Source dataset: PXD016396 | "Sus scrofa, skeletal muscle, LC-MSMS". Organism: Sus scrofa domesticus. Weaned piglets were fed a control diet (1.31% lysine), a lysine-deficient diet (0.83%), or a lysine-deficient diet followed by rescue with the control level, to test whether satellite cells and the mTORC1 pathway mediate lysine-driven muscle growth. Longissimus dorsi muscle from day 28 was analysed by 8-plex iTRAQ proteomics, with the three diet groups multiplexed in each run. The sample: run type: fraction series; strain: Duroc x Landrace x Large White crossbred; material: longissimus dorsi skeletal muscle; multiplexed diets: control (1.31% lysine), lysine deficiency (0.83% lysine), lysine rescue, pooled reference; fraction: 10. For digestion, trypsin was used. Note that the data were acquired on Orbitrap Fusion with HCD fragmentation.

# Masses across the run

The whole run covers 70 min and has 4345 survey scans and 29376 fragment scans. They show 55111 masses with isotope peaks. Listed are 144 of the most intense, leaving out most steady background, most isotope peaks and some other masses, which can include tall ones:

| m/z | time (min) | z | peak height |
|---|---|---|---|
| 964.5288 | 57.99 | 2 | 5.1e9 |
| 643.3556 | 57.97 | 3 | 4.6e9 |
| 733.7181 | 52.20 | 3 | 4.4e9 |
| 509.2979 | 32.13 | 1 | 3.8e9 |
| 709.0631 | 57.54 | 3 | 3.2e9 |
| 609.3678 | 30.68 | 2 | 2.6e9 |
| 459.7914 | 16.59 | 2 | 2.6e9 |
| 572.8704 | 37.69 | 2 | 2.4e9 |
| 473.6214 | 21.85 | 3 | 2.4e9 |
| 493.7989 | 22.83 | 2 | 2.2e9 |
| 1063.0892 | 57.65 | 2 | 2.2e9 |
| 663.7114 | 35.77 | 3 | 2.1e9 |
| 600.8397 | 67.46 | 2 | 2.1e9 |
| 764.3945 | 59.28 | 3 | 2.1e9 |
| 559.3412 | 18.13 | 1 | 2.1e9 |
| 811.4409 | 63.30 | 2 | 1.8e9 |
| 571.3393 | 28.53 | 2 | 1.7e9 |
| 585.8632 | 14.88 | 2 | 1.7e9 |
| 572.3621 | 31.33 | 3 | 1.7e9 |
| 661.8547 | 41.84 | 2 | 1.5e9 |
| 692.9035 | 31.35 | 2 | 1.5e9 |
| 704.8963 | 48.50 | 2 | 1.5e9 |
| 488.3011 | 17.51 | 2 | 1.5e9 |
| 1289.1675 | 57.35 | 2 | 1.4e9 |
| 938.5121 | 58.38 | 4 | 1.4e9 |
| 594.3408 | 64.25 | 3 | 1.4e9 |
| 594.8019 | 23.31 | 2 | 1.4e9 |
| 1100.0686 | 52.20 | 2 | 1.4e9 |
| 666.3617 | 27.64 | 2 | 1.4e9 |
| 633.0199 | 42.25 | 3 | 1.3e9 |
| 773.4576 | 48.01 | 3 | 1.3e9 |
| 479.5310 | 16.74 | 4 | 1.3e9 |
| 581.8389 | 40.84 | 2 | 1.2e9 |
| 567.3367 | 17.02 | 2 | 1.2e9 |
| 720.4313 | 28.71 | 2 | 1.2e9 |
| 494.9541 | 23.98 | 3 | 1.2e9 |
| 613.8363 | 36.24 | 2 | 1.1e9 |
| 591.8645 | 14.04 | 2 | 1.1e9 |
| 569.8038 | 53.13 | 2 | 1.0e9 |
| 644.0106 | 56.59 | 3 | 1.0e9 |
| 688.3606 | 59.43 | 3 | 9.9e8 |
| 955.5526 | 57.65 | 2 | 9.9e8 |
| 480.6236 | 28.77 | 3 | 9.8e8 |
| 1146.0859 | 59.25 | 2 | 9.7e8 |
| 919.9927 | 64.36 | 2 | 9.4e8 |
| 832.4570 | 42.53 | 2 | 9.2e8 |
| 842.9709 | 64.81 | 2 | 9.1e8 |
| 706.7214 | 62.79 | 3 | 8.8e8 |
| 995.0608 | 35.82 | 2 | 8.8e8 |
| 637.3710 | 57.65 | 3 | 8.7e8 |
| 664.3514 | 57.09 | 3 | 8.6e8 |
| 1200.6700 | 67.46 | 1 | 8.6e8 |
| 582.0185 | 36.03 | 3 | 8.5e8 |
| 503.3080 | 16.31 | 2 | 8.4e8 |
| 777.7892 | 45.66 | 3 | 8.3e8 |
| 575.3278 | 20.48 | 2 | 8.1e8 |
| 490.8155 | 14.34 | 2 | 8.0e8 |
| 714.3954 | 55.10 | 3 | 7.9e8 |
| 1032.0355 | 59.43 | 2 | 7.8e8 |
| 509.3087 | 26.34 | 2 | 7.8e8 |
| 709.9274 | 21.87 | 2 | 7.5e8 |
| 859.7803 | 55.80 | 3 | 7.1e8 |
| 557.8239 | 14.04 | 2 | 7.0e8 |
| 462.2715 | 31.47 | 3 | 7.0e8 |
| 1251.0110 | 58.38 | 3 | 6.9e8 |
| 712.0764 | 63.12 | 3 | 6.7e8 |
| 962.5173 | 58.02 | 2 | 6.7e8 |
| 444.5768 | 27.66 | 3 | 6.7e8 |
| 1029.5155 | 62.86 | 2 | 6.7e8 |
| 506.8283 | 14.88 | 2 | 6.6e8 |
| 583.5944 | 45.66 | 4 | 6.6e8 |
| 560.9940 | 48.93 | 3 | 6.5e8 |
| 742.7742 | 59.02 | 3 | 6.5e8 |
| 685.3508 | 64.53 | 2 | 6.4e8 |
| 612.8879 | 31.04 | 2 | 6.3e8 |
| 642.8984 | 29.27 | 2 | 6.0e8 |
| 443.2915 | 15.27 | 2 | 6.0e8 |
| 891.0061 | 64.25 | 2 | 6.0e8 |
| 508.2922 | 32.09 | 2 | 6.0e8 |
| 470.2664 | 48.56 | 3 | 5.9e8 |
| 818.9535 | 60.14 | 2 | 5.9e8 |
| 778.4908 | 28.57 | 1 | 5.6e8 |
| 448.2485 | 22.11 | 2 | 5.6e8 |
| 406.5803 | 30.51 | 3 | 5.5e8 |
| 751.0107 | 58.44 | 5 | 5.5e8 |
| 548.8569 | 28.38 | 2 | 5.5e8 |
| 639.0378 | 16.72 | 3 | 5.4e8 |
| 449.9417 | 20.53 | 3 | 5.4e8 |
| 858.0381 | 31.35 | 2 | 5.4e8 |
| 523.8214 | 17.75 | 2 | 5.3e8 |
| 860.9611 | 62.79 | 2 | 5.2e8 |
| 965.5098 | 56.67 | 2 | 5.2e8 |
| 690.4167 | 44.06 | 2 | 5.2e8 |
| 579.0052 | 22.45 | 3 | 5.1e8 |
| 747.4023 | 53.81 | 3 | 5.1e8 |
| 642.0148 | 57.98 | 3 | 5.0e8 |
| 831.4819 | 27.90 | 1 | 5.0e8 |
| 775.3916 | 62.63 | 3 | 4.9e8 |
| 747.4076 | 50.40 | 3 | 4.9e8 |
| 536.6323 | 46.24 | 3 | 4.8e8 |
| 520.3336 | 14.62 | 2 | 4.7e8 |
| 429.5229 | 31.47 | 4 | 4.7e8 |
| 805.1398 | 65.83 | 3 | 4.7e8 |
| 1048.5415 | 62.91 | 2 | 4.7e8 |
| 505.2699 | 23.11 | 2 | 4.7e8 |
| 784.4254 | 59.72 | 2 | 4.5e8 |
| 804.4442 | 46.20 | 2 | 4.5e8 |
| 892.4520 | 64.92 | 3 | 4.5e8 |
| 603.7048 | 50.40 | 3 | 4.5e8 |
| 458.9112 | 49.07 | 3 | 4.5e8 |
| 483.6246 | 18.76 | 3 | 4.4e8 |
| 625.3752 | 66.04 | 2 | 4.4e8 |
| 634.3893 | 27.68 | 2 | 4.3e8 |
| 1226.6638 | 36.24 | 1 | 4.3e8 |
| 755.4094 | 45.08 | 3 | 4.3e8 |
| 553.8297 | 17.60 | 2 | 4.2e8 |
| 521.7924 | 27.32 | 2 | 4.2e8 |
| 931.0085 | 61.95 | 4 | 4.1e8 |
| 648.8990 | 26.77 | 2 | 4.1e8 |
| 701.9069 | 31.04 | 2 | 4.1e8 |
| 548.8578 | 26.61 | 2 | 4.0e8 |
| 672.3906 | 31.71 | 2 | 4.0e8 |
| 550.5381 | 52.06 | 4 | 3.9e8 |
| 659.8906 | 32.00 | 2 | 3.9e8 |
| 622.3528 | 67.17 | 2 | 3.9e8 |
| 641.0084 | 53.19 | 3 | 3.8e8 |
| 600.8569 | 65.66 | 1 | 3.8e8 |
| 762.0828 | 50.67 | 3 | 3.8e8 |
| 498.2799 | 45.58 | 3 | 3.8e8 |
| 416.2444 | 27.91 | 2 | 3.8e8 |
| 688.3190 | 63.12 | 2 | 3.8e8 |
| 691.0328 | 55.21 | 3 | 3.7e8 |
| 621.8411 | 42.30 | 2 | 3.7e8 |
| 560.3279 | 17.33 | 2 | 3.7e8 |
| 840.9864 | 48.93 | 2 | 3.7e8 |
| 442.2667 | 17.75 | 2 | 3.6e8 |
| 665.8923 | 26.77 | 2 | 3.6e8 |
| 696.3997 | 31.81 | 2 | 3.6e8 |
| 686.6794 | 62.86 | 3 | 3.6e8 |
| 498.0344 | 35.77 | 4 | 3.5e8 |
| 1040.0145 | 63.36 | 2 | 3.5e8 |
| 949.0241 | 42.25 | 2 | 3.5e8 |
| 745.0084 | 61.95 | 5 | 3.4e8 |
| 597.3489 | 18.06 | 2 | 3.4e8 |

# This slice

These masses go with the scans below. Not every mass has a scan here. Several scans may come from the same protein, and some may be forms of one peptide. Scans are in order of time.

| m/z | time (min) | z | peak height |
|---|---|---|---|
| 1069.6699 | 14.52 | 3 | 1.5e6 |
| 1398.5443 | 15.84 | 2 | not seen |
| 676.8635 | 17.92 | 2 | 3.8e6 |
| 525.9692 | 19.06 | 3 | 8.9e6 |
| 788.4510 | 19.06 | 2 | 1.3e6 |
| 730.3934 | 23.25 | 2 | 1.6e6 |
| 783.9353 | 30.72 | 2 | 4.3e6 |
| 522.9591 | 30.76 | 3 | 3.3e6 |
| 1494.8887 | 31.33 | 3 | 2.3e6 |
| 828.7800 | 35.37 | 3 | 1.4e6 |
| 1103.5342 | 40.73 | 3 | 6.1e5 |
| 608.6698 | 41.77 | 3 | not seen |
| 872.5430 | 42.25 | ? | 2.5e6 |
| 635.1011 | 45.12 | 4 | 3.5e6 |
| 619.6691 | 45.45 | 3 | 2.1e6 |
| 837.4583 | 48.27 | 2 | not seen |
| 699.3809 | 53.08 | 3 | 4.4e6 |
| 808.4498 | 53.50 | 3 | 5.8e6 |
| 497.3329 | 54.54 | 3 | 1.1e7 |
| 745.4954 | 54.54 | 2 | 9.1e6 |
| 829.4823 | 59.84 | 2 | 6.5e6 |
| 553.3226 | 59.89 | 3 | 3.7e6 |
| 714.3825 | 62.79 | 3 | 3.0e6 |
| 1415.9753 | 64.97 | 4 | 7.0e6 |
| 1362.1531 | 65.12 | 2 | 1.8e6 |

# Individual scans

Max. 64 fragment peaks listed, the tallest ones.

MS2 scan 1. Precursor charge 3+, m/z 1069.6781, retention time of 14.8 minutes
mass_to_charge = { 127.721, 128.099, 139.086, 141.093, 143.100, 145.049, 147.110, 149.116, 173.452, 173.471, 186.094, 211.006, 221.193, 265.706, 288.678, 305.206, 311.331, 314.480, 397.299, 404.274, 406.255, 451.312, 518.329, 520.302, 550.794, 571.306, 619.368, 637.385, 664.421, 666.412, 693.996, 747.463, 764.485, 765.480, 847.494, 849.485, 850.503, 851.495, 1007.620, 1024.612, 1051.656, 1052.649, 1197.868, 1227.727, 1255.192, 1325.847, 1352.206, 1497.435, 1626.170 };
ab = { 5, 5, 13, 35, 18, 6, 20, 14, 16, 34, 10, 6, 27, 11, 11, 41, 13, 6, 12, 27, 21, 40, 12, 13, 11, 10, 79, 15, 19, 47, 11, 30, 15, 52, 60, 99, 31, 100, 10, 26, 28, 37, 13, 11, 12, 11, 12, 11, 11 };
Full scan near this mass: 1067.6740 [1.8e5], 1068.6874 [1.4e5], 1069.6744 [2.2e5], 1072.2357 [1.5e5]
Explained peaks: no assignments
Candidate sequences: no peptide assigned

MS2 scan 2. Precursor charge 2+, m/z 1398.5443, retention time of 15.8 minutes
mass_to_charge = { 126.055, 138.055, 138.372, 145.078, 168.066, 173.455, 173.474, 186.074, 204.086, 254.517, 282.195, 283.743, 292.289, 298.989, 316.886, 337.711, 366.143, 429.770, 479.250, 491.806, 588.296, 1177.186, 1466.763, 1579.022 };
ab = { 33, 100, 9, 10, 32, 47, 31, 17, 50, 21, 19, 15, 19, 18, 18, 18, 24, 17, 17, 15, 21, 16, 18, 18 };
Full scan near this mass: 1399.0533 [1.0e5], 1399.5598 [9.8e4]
Explained peaks: no assignments
Candidate sequences: no peptide assigned

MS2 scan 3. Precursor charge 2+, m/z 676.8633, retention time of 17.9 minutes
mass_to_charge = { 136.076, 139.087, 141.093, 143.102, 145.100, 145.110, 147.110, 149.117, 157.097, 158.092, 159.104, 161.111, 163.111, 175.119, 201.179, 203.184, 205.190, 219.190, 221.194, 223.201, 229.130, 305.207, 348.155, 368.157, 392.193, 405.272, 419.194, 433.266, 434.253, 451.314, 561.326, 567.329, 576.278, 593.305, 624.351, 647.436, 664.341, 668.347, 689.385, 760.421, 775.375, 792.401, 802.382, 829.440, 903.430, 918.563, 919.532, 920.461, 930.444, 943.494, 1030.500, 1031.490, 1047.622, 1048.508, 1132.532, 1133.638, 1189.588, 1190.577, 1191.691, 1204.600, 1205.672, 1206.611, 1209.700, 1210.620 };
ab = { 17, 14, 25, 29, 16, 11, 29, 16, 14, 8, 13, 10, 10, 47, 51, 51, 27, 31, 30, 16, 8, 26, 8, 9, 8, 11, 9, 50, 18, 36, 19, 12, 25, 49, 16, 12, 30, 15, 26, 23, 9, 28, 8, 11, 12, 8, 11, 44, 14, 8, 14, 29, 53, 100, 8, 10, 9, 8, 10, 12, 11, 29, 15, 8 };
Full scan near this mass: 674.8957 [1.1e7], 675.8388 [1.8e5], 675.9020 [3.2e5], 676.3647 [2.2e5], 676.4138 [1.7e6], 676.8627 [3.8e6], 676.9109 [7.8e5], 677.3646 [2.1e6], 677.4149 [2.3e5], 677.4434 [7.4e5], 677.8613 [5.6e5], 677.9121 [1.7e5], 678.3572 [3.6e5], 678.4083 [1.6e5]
Explained peaks: 175.119 (y1 +R) | 593.305 (y5) | 664.341 (y6 +A) | 792.401 (y7 +Q) | 920.461 (y8 +Q) | 433.266 (b1 +(itraq8)-Q) | 561.326 (b2 +Q) | 689.385 (b3 +Q) | 760.421 (b4 +A) | 158.092 (y1-NH3) | 229.130 (y2-NH3) | 392.193 (y3-NH3) | 576.278 (y5-NH3) | 775.375 (y7-NH3) | 903.430 (y8-NH3) | 405.272 (a1) | 668.347 (parent-NH3++) | 348.155 (int. PSY) | 419.194 (int. APSY) | 136.076 (imm(Y))
Candidate sequences:
1. (itraq8)-QQQAPSYAR | 99%

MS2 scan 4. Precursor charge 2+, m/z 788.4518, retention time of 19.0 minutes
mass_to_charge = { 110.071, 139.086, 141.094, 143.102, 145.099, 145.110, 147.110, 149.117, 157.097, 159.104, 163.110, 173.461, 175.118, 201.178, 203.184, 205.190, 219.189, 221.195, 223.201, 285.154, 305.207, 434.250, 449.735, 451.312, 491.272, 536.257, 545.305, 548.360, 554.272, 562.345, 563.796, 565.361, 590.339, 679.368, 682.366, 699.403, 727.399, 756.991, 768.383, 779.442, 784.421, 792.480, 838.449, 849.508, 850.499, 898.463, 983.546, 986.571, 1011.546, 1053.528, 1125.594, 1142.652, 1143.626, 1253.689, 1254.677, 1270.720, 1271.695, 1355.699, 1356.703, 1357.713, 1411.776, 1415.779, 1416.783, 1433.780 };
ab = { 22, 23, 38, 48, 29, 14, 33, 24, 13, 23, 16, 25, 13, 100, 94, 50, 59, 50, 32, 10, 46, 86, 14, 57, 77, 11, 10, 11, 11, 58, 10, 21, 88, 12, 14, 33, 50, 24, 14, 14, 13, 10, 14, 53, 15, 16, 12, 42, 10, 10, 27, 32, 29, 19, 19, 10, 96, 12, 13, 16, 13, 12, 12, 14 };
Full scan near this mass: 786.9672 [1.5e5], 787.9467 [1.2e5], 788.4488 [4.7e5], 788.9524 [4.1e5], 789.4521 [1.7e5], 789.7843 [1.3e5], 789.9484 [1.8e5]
Explained peaks: 451.312 (y1 +K(itraq8)) | 565.361 (y2 +N) | 792.480 (y5 +GGL) | 849.508 (y6 +G) | 986.571 (y7 +H) | 1142.652 (y9 +GV) | 434.250 (b1 +(itraq8)-E) | 491.272 (b2 +G) | 590.339 (b3 +V) | 727.399 (b4 +H) | 784.421 (b5 +G) | 898.463 (b7 +GG) | 449.735 (b7++) | 1011.546 (b8 +L) | 1125.594 (b9 +N) | 562.345 (a3) | 699.403 (a4) | 983.546 (a8) | 779.442 (parent-H2O++) | 285.154 (int. GLN) | 110.071 (imm(H))
Candidate sequences:
1. (itraq8)-EGVHGGGLNK(itraq8) | 99%

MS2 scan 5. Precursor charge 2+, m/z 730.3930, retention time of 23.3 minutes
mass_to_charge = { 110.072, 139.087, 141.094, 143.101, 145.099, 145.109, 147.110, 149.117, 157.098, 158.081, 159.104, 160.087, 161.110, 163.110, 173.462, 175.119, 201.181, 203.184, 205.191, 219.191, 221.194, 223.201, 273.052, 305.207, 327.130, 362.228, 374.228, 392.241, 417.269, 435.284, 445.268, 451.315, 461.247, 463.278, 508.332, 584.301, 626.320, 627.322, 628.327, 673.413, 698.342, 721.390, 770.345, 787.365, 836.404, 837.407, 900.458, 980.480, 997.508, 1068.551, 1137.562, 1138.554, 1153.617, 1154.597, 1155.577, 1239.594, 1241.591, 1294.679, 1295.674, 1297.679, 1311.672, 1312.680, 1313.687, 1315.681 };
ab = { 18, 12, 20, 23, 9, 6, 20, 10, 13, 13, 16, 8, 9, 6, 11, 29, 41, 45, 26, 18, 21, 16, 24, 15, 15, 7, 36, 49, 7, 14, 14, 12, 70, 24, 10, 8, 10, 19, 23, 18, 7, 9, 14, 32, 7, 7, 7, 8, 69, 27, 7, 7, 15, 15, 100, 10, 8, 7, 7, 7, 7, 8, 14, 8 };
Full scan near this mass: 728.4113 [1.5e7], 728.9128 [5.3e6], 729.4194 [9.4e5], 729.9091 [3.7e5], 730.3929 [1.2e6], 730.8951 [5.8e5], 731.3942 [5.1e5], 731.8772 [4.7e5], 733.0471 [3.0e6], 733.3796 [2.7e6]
Explained peaks: 175.119 (y1 +R) | 461.247 (y4 +SQA) | 787.365 (y7 +PND) | 900.458 (y8 +L) | 997.508 (y9 +P) | 1068.551 (y10 +A) | 392.241 (b1 +(itraq8)-S) | 463.278 (b2 +A) | 673.413 (b4 +PL) | 770.345 (y7-NH3) | 980.480 (y9-NH3) | 445.268 (b2-H2O) | 435.284 (a2) | 721.390 (parent-H2O++) | 327.130 (int. PND)
Candidate sequences:
1. (itraq8)-SAPLPNDSQAR | 99%

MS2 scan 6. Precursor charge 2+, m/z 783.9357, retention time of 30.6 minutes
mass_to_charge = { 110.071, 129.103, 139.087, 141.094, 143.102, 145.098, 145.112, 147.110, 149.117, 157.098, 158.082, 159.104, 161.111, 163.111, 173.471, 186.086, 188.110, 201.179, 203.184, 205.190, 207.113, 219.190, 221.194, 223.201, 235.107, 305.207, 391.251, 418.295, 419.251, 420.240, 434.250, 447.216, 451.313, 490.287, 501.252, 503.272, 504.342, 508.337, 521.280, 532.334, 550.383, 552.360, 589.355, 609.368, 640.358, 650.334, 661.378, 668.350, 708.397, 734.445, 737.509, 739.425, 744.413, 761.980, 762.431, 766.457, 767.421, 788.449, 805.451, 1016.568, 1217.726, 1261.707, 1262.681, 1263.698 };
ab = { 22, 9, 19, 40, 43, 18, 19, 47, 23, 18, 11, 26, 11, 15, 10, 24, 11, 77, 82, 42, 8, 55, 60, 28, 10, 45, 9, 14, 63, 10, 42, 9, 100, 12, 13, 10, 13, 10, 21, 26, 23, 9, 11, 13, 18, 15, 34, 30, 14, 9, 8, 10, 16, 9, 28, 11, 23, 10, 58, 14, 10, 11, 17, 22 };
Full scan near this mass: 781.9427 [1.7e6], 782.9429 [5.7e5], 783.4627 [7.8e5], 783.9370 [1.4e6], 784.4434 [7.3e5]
Explained peaks: 451.313 (y1 +K(itraq8)) | 708.397 (y3 +PC(cam)) | 805.451 (y4 +P) | 419.251 (b1 +(itraq8)-N) | 532.334 (b2 +L) | 661.378 (b3 +E) | 762.431 (b4 +T) | 744.413 (b4-H2O) | 391.251 (a1) | 504.342 (a2)
Candidate sequences:
1. (itraq8)-NLETPPC(cam)K(itraq8) | 98%

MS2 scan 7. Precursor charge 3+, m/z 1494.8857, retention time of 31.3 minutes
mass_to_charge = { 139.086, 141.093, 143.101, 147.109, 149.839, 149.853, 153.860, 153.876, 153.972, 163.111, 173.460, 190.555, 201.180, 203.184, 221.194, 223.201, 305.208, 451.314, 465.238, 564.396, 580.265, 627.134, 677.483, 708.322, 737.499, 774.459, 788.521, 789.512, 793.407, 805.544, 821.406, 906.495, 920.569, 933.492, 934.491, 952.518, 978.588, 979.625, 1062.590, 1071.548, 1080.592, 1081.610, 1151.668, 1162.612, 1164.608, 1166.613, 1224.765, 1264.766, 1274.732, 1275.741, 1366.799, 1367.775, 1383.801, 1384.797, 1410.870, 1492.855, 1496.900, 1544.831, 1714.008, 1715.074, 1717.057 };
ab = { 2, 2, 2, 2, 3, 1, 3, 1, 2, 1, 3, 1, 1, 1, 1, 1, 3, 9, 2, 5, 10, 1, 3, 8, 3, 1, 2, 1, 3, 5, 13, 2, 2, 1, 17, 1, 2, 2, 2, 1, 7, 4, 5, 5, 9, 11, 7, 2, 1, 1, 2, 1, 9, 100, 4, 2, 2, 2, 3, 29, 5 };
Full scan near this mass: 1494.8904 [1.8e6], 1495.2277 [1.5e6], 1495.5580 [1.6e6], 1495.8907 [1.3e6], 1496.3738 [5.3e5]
Explained peaks: no assignments
Candidate sequences: unassigned

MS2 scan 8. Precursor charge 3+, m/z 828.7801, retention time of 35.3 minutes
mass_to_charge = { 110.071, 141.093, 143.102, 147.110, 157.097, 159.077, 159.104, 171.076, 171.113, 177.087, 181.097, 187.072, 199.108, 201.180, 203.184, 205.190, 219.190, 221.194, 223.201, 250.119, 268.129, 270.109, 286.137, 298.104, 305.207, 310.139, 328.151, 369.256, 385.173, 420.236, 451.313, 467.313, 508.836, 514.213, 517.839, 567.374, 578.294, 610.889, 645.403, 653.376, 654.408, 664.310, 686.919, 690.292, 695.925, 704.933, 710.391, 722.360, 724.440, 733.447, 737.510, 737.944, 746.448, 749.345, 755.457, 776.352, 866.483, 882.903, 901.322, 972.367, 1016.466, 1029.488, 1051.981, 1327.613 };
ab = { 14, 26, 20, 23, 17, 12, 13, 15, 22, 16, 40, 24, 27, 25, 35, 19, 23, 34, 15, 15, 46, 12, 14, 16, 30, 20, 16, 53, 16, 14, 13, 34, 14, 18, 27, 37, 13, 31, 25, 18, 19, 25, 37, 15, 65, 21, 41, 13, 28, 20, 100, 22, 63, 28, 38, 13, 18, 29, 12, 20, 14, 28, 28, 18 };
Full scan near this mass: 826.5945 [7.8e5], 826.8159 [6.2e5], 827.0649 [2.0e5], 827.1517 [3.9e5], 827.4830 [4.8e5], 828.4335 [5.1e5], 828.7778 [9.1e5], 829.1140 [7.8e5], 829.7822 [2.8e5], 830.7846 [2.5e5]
Explained peaks: 177.087 (y2 +AS) | 690.292 (y7) | 737.510 (b1 +(itraq8)-K(itraq8)) | 369.256 (b1++) | 467.313 (b3++ +PV) | 517.839 (b4++ +T) | 567.374 (b5++ +V) | 610.889 (b6++ +S) | 654.408 (b7++ +S) | 704.933 (b8++ +T) | 755.457 (b9++ +T) | 159.077 (y2-H2O) | 508.836 (b4-H2O++) | 645.403 (b7-H2O++) | 695.925 (b8-H2O++) | 746.448 (b9-H2O++) | 268.129 (int. PTS-H2O) | 286.137 (int. PTS) | 310.139 (int. PTE-H2O) | 328.151 (int. PTE) | 385.173 (int. PTEG) | 514.213 (int. PTEGE)
Candidate sequences:
1. (itraq8)-K(itraq8)PVTVSSTTPTSPTEGEAS | 99%

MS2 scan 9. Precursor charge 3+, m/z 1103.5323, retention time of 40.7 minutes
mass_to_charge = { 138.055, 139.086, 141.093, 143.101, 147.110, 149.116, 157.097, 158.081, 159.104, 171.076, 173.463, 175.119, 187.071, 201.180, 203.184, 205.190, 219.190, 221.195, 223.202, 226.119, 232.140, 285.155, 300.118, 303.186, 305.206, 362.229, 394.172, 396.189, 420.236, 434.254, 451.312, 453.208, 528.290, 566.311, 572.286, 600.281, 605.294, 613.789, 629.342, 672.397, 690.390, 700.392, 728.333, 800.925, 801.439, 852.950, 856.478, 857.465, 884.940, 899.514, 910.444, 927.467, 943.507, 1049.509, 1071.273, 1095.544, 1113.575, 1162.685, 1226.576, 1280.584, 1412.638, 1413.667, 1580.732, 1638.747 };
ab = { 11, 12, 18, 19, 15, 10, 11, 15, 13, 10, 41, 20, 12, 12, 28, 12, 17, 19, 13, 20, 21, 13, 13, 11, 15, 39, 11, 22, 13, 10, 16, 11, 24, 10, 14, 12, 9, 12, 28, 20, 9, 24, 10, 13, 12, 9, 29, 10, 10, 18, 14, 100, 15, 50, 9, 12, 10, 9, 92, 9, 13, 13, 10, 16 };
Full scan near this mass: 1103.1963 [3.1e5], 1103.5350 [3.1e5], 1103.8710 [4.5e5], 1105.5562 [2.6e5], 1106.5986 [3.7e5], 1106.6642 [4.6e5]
Explained peaks: no assignments
Candidate sequences: unidentified

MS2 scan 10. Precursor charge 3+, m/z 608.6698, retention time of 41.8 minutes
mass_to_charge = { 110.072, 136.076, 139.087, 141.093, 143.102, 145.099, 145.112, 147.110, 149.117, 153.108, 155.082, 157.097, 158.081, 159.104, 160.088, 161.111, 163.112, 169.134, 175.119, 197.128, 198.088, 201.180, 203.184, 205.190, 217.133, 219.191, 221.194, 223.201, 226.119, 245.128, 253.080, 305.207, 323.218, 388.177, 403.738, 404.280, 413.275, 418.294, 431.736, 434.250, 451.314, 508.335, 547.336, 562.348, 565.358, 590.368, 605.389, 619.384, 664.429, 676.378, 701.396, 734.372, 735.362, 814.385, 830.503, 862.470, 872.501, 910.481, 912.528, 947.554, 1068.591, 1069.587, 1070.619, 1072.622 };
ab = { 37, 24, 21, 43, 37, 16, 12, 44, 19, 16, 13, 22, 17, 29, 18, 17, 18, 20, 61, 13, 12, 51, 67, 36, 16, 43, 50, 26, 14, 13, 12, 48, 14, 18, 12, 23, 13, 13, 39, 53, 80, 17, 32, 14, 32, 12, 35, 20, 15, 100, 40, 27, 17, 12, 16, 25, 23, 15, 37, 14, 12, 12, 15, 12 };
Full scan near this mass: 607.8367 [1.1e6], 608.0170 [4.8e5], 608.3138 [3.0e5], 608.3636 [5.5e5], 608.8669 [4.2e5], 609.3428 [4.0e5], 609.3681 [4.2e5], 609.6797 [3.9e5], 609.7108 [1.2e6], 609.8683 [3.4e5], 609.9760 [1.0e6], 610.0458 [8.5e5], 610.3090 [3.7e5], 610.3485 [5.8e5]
Explained peaks: no assignments
Candidate sequences: no peptide assigned

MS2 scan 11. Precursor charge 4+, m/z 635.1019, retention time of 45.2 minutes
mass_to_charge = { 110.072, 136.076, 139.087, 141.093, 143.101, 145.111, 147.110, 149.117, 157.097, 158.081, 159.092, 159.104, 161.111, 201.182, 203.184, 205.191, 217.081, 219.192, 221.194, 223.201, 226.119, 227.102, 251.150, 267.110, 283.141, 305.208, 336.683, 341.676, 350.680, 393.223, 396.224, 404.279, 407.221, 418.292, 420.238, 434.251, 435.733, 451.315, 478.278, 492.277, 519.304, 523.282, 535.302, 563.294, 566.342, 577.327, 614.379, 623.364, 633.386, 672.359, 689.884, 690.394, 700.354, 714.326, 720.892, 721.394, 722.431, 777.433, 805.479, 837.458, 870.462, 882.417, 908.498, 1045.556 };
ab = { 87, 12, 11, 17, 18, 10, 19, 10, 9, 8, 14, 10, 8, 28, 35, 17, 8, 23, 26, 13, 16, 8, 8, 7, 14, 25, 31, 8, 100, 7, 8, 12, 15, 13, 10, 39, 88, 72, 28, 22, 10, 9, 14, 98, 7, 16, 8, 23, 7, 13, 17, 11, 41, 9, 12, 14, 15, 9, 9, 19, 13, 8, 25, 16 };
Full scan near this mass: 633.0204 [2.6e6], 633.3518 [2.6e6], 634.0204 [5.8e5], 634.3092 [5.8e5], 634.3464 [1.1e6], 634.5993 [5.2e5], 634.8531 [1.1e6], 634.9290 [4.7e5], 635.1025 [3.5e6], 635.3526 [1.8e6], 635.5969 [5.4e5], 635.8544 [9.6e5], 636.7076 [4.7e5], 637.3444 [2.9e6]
Explained peaks: 451.315 (y1 +K(itraq8)) | 566.342 (y2 +D) | 623.364 (y3 +G) | 722.431 (y4 +V) | 837.458 (y5 +D) | 908.498 (y6 +A) | 1045.556 (y7 +H) | 523.282 (y7++) | 720.892 (y11++) | 777.433 (y12++ +L) | 434.251 (b1 +(itraq8)-E) | 563.294 (b2 +E) | 700.354 (b3 +H) | 350.680 (b3++) | 407.221 (b4++ +L) | 870.462 (b5 +G) | 435.733 (b5++) | 492.277 (b6++ +I) | 577.327 (b8++ +LG) | 689.884 (b10++ +PQ) | 341.676 (b3-H2O++) | 535.302 (a2) | 672.359 (a3) | 157.097 (int. VG) | 226.119 (int. PQ) | 251.150 (int. HL) | 267.110 (int. EH) | 283.141 (int. GPQ) | 396.224 (int. LGPQ) | 110.072 (imm(H)) | 721.394 (y11++ M+1)
Candidate sequences:
1. (itraq8)-EEHLGILGPQLHADVGDK(itraq8) via the M+1 peak | 99%

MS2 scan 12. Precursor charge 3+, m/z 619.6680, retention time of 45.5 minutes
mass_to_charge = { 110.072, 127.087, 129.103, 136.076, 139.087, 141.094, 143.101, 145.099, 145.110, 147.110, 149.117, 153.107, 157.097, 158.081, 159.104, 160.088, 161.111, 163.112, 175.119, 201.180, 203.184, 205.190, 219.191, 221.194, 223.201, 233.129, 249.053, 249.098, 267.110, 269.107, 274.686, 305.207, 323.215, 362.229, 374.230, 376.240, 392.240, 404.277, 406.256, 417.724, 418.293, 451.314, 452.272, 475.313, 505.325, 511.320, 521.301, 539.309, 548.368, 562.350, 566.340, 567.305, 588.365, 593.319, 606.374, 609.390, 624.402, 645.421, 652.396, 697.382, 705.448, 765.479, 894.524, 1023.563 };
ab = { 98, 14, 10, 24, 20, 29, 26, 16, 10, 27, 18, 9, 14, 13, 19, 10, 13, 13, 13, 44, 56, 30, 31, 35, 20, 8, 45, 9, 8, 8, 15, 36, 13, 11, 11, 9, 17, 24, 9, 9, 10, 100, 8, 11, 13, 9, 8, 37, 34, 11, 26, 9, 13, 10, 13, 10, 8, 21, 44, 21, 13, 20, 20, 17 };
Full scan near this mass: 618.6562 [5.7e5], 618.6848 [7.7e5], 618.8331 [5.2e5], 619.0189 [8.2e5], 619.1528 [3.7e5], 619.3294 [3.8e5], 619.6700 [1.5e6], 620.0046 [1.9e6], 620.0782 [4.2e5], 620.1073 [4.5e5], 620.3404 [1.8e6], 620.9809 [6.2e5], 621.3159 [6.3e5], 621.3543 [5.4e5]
Explained peaks: 451.314 (y1 +K(itraq8)) | 566.340 (y2 +D) | 697.382 (y3 +M) | 417.724 (y4++ +H) | 392.240 (b1 +(itraq8)-S) | 539.309 (b2 +F) | 652.396 (b3 +I) | 765.479 (b4 +L) | 894.524 (b5 +E) | 1023.563 (b6 +E) | 521.301 (b2-H2O) | 511.320 (a2) | 624.402 (a3) | 110.072 (imm(H))
Candidate sequences:
1. (itraq8)-SFILEEHMDK(itraq8) | 99%

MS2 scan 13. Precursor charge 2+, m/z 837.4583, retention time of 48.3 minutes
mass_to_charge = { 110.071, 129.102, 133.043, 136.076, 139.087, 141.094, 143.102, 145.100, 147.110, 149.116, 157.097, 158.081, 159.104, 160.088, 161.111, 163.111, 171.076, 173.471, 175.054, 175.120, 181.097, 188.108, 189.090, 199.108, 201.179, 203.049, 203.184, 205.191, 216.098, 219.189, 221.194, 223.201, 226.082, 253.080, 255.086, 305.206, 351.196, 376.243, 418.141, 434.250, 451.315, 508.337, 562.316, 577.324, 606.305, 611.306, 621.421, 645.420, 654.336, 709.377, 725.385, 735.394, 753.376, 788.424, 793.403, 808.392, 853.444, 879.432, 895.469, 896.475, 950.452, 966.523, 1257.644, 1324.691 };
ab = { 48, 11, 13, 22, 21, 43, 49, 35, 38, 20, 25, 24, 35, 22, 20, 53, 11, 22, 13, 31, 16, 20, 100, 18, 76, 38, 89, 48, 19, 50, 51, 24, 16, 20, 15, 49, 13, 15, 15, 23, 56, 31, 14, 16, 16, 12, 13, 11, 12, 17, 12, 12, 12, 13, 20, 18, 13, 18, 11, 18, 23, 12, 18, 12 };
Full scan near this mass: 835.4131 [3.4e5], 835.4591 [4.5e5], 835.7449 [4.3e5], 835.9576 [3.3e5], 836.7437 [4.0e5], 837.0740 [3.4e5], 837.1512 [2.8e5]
Explained peaks: 451.315 (y1 +K(itraq8)) | 434.250 (b1 +(itraq8)-E) | 562.316 (b2 +Q) | 709.377 (b3 +F) | 895.469 (b4 +W)
Candidate sequences:
1. (itraq8)-EQFWEQAK(itraq8) | 90%

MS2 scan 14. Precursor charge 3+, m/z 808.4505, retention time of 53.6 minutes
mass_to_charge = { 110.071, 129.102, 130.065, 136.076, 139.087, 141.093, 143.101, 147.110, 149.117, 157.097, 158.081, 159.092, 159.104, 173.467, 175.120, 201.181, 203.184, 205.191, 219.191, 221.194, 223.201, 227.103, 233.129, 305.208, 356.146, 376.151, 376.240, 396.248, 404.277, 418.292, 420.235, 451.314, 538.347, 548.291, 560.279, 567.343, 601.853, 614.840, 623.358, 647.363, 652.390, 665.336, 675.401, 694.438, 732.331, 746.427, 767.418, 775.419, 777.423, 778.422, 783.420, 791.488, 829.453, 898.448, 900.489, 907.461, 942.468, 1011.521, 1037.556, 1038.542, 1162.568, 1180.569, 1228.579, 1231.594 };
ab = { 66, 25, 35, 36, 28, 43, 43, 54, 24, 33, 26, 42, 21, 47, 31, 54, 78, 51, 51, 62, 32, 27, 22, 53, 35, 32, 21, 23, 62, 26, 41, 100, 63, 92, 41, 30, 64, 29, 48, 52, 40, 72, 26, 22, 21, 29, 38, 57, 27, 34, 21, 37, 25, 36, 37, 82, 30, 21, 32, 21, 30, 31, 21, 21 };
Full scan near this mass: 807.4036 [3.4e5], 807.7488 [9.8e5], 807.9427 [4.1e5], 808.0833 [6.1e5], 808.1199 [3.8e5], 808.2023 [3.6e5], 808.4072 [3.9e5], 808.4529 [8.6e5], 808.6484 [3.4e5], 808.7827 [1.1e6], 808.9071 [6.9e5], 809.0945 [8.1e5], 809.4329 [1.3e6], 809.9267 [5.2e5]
Explained peaks: 175.120 (y1 +R) | 829.453 (y7) | 900.489 (y8 +A) | 1037.556 (y9 +H) | 675.401 (b4) | 746.427 (b5 +A) | 1011.521 (b17-NH3++) | 110.071 (imm(H))
Candidate sequences:
1. (itraq8)-AAVEALQSQALHATSQQPLR | 90%

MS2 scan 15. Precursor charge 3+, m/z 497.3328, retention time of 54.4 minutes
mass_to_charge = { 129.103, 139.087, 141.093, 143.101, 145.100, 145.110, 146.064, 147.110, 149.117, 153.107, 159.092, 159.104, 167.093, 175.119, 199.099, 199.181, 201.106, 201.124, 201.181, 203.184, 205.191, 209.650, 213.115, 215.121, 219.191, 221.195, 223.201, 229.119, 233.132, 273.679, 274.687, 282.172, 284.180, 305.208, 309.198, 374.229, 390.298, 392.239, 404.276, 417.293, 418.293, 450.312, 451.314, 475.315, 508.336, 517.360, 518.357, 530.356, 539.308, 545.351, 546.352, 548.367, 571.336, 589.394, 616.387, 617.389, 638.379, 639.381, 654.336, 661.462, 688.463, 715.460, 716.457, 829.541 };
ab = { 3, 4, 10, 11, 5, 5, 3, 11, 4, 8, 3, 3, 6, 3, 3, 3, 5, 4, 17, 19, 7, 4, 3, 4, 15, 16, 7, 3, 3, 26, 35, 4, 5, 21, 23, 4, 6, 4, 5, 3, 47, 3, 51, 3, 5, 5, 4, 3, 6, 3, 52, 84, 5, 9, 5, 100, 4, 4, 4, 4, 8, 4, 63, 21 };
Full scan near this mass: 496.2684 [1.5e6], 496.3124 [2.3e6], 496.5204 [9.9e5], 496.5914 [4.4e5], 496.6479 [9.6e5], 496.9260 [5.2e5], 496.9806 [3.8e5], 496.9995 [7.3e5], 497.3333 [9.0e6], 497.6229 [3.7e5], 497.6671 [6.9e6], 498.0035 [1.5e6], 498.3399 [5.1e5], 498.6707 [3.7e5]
Explained peaks: 451.314 (y1 +K(itraq8)) | 548.367 (y2 +P) | 274.687 (y2++) | 418.293 (b1 +(itraq8)-L) | 716.457 (b4 +LGQ) | 829.541 (b5 +L) | 530.356 (y2-H2O) | 390.298 (a1) | 688.463 (a4) | 305.208 (tag ion)
Candidate sequences:
1. (itraq8)-LLGQLLPK(itraq8) | 95%

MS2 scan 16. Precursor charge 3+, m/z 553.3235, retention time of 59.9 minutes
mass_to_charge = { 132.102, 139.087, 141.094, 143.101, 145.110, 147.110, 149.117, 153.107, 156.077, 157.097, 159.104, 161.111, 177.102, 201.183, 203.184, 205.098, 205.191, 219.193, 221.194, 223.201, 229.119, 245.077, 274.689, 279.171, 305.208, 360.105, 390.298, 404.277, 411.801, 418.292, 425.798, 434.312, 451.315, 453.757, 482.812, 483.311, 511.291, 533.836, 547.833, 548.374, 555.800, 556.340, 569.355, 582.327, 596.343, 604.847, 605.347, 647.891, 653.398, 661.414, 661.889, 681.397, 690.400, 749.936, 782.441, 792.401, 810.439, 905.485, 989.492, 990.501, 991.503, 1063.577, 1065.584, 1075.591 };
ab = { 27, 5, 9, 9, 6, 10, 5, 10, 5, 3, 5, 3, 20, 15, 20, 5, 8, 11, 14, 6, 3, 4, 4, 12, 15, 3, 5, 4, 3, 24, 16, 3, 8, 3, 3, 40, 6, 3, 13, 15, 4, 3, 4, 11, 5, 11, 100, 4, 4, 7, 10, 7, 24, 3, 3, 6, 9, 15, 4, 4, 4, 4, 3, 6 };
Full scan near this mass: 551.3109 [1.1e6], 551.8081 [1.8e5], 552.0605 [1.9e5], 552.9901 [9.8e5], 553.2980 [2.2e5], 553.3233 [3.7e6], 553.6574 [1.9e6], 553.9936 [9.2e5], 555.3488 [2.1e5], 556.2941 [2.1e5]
Explained peaks: 132.102 (y1 +L) | 279.171 (y2 +F) | 418.292 (b1 +(itraq8)-L) | 425.798 (b2++ +K(itraq8)) | 483.311 (b3++ +D) | 547.833 (b4++ +E) | 605.347 (b5++ +D) | 661.889 (b6++ +L) | 690.400 (b7++ +G) | 596.343 (b5-H2O++) | 681.397 (b7-H2O++) | 390.298 (a1) | 177.102 (int. GF-CO) | 205.098 (int. GF) | 229.119 (int. DL) | 245.077 (int. DE) | 792.401 (int. K(itraq8)DED) | 305.208 (tag ion)
Candidate sequences:
1. (itraq8)-LK(itraq8)DEDLGFL | 99%

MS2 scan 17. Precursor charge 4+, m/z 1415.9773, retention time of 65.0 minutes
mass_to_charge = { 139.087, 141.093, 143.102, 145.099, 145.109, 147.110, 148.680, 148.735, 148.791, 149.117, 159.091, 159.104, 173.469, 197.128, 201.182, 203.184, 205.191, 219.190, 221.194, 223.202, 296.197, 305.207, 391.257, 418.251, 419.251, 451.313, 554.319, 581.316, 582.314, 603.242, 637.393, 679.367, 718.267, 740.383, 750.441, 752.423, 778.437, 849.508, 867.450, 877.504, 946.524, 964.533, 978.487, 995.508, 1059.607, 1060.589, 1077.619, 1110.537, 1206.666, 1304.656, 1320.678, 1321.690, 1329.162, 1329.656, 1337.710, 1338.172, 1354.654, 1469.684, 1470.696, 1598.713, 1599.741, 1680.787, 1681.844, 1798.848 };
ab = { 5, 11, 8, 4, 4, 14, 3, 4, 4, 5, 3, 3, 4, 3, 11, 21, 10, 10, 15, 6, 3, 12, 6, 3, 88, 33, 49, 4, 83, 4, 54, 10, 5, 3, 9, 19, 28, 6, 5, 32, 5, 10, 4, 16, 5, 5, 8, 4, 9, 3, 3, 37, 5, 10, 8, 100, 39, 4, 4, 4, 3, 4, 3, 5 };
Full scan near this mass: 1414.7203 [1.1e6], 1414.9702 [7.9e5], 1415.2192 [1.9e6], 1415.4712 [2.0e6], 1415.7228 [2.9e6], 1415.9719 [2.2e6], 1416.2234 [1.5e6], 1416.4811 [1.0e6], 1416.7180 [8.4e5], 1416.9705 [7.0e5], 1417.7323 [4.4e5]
Explained peaks: no assignments
Candidate sequences: not identified

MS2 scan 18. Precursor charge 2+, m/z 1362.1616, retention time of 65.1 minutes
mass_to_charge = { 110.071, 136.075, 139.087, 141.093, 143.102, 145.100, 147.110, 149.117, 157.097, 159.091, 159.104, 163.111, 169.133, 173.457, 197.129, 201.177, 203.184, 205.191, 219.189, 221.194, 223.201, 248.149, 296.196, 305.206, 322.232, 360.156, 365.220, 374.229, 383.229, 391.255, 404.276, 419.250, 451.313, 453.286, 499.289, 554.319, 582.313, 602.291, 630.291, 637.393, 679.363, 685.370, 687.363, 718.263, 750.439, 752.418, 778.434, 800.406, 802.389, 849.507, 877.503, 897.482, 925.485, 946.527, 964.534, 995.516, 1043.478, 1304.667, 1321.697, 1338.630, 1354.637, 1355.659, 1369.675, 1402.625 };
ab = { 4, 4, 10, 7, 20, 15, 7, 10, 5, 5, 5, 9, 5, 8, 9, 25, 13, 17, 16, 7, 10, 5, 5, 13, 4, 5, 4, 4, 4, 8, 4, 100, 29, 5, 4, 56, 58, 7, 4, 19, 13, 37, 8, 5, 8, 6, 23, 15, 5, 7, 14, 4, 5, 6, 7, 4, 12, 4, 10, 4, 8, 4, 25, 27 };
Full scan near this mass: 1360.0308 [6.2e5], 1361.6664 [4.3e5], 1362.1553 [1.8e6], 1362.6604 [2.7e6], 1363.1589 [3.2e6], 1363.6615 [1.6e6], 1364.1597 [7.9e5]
Explained peaks: no assignments
Candidate sequences: no confident match

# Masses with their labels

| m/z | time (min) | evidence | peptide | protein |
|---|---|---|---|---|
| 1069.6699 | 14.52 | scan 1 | unlabelled | - |
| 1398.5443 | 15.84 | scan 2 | unlabelled | - |
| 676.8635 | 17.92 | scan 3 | (itraq8)-QQQAPSYAR | CFB |
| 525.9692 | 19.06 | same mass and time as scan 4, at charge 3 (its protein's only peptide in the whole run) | (itraq8)-EGVHGGGLNK(itraq8) | PFN2 (rests on one peptide) |
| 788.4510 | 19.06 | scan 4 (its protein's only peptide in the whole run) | (itraq8)-EGVHGGGLNK(itraq8) | PFN2 (rests on one peptide) |
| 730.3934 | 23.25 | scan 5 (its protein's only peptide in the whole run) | (itraq8)-SAPLPNDSQAR | Phosphatidylinositol 5-phosphate 4-kinase type-2 alpha (A0A480TLZ8) (rests on one peptide) |
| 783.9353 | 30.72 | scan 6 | (itraq8)-NLETPPC(cam)K(itraq8) | AK2 |
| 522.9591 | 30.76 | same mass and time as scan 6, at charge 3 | (itraq8)-NLETPPC(cam)K(itraq8) | AK2 |
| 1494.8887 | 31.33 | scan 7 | unlabelled | - |
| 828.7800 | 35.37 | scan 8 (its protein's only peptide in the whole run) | (itraq8)-K(itraq8)PVTVSSTTPTSPTEGEAS | Dynein light intermediate chain (A0A8D1RG15) (rests on one peptide) |
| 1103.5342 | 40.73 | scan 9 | unlabelled | - |
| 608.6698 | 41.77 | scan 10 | unlabelled | - |
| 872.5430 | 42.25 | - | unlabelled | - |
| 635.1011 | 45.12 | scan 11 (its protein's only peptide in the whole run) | (itraq8)-EEHLGILGPQLHADVGDK(itraq8) via the M+1 peak | Ceruloplasmin (I3VKE6) (rests on one peptide) |
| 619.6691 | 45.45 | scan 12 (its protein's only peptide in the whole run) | (itraq8)-SFILEEHMDK(itraq8) | HIBCH (rests on one peptide) |
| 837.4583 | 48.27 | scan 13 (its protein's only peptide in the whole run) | (itraq8)-EQFWEQAK(itraq8) | ADF-H domain-containing protein (A0A8D2A8M6) (rests on one peptide) |
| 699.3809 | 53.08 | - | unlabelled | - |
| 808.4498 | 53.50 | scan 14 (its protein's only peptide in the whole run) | (itraq8)-AAVEALQSQALHATSQQPLR | Septin-type G domain-containing protein (A0A8D0U2U0) (rests on one peptide) |
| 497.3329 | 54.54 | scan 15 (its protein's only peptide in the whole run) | (itraq8)-LLGQLLPK(itraq8) | Suppressor APC domain containing 2 (A0A8D1HI60) (rests on one peptide) |
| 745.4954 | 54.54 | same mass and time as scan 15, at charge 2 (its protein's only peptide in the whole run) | (itraq8)-LLGQLLPK(itraq8) | Suppressor APC domain containing 2 (A0A8D1HI60) (rests on one peptide) |
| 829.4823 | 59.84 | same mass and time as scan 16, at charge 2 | (itraq8)-LK(itraq8)DEDLGFL | CFB |
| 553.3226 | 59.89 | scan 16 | (itraq8)-LK(itraq8)DEDLGFL | CFB |
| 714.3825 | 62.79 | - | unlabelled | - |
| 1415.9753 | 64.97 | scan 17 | unlabelled | - |
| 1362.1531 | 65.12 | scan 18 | unlabelled | - |

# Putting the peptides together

- Scans 3 and 16: 2 peptides of Complement factor B (CFB, Q03710). These scans cover residues 732-740 and 757-765 of its 765 residues.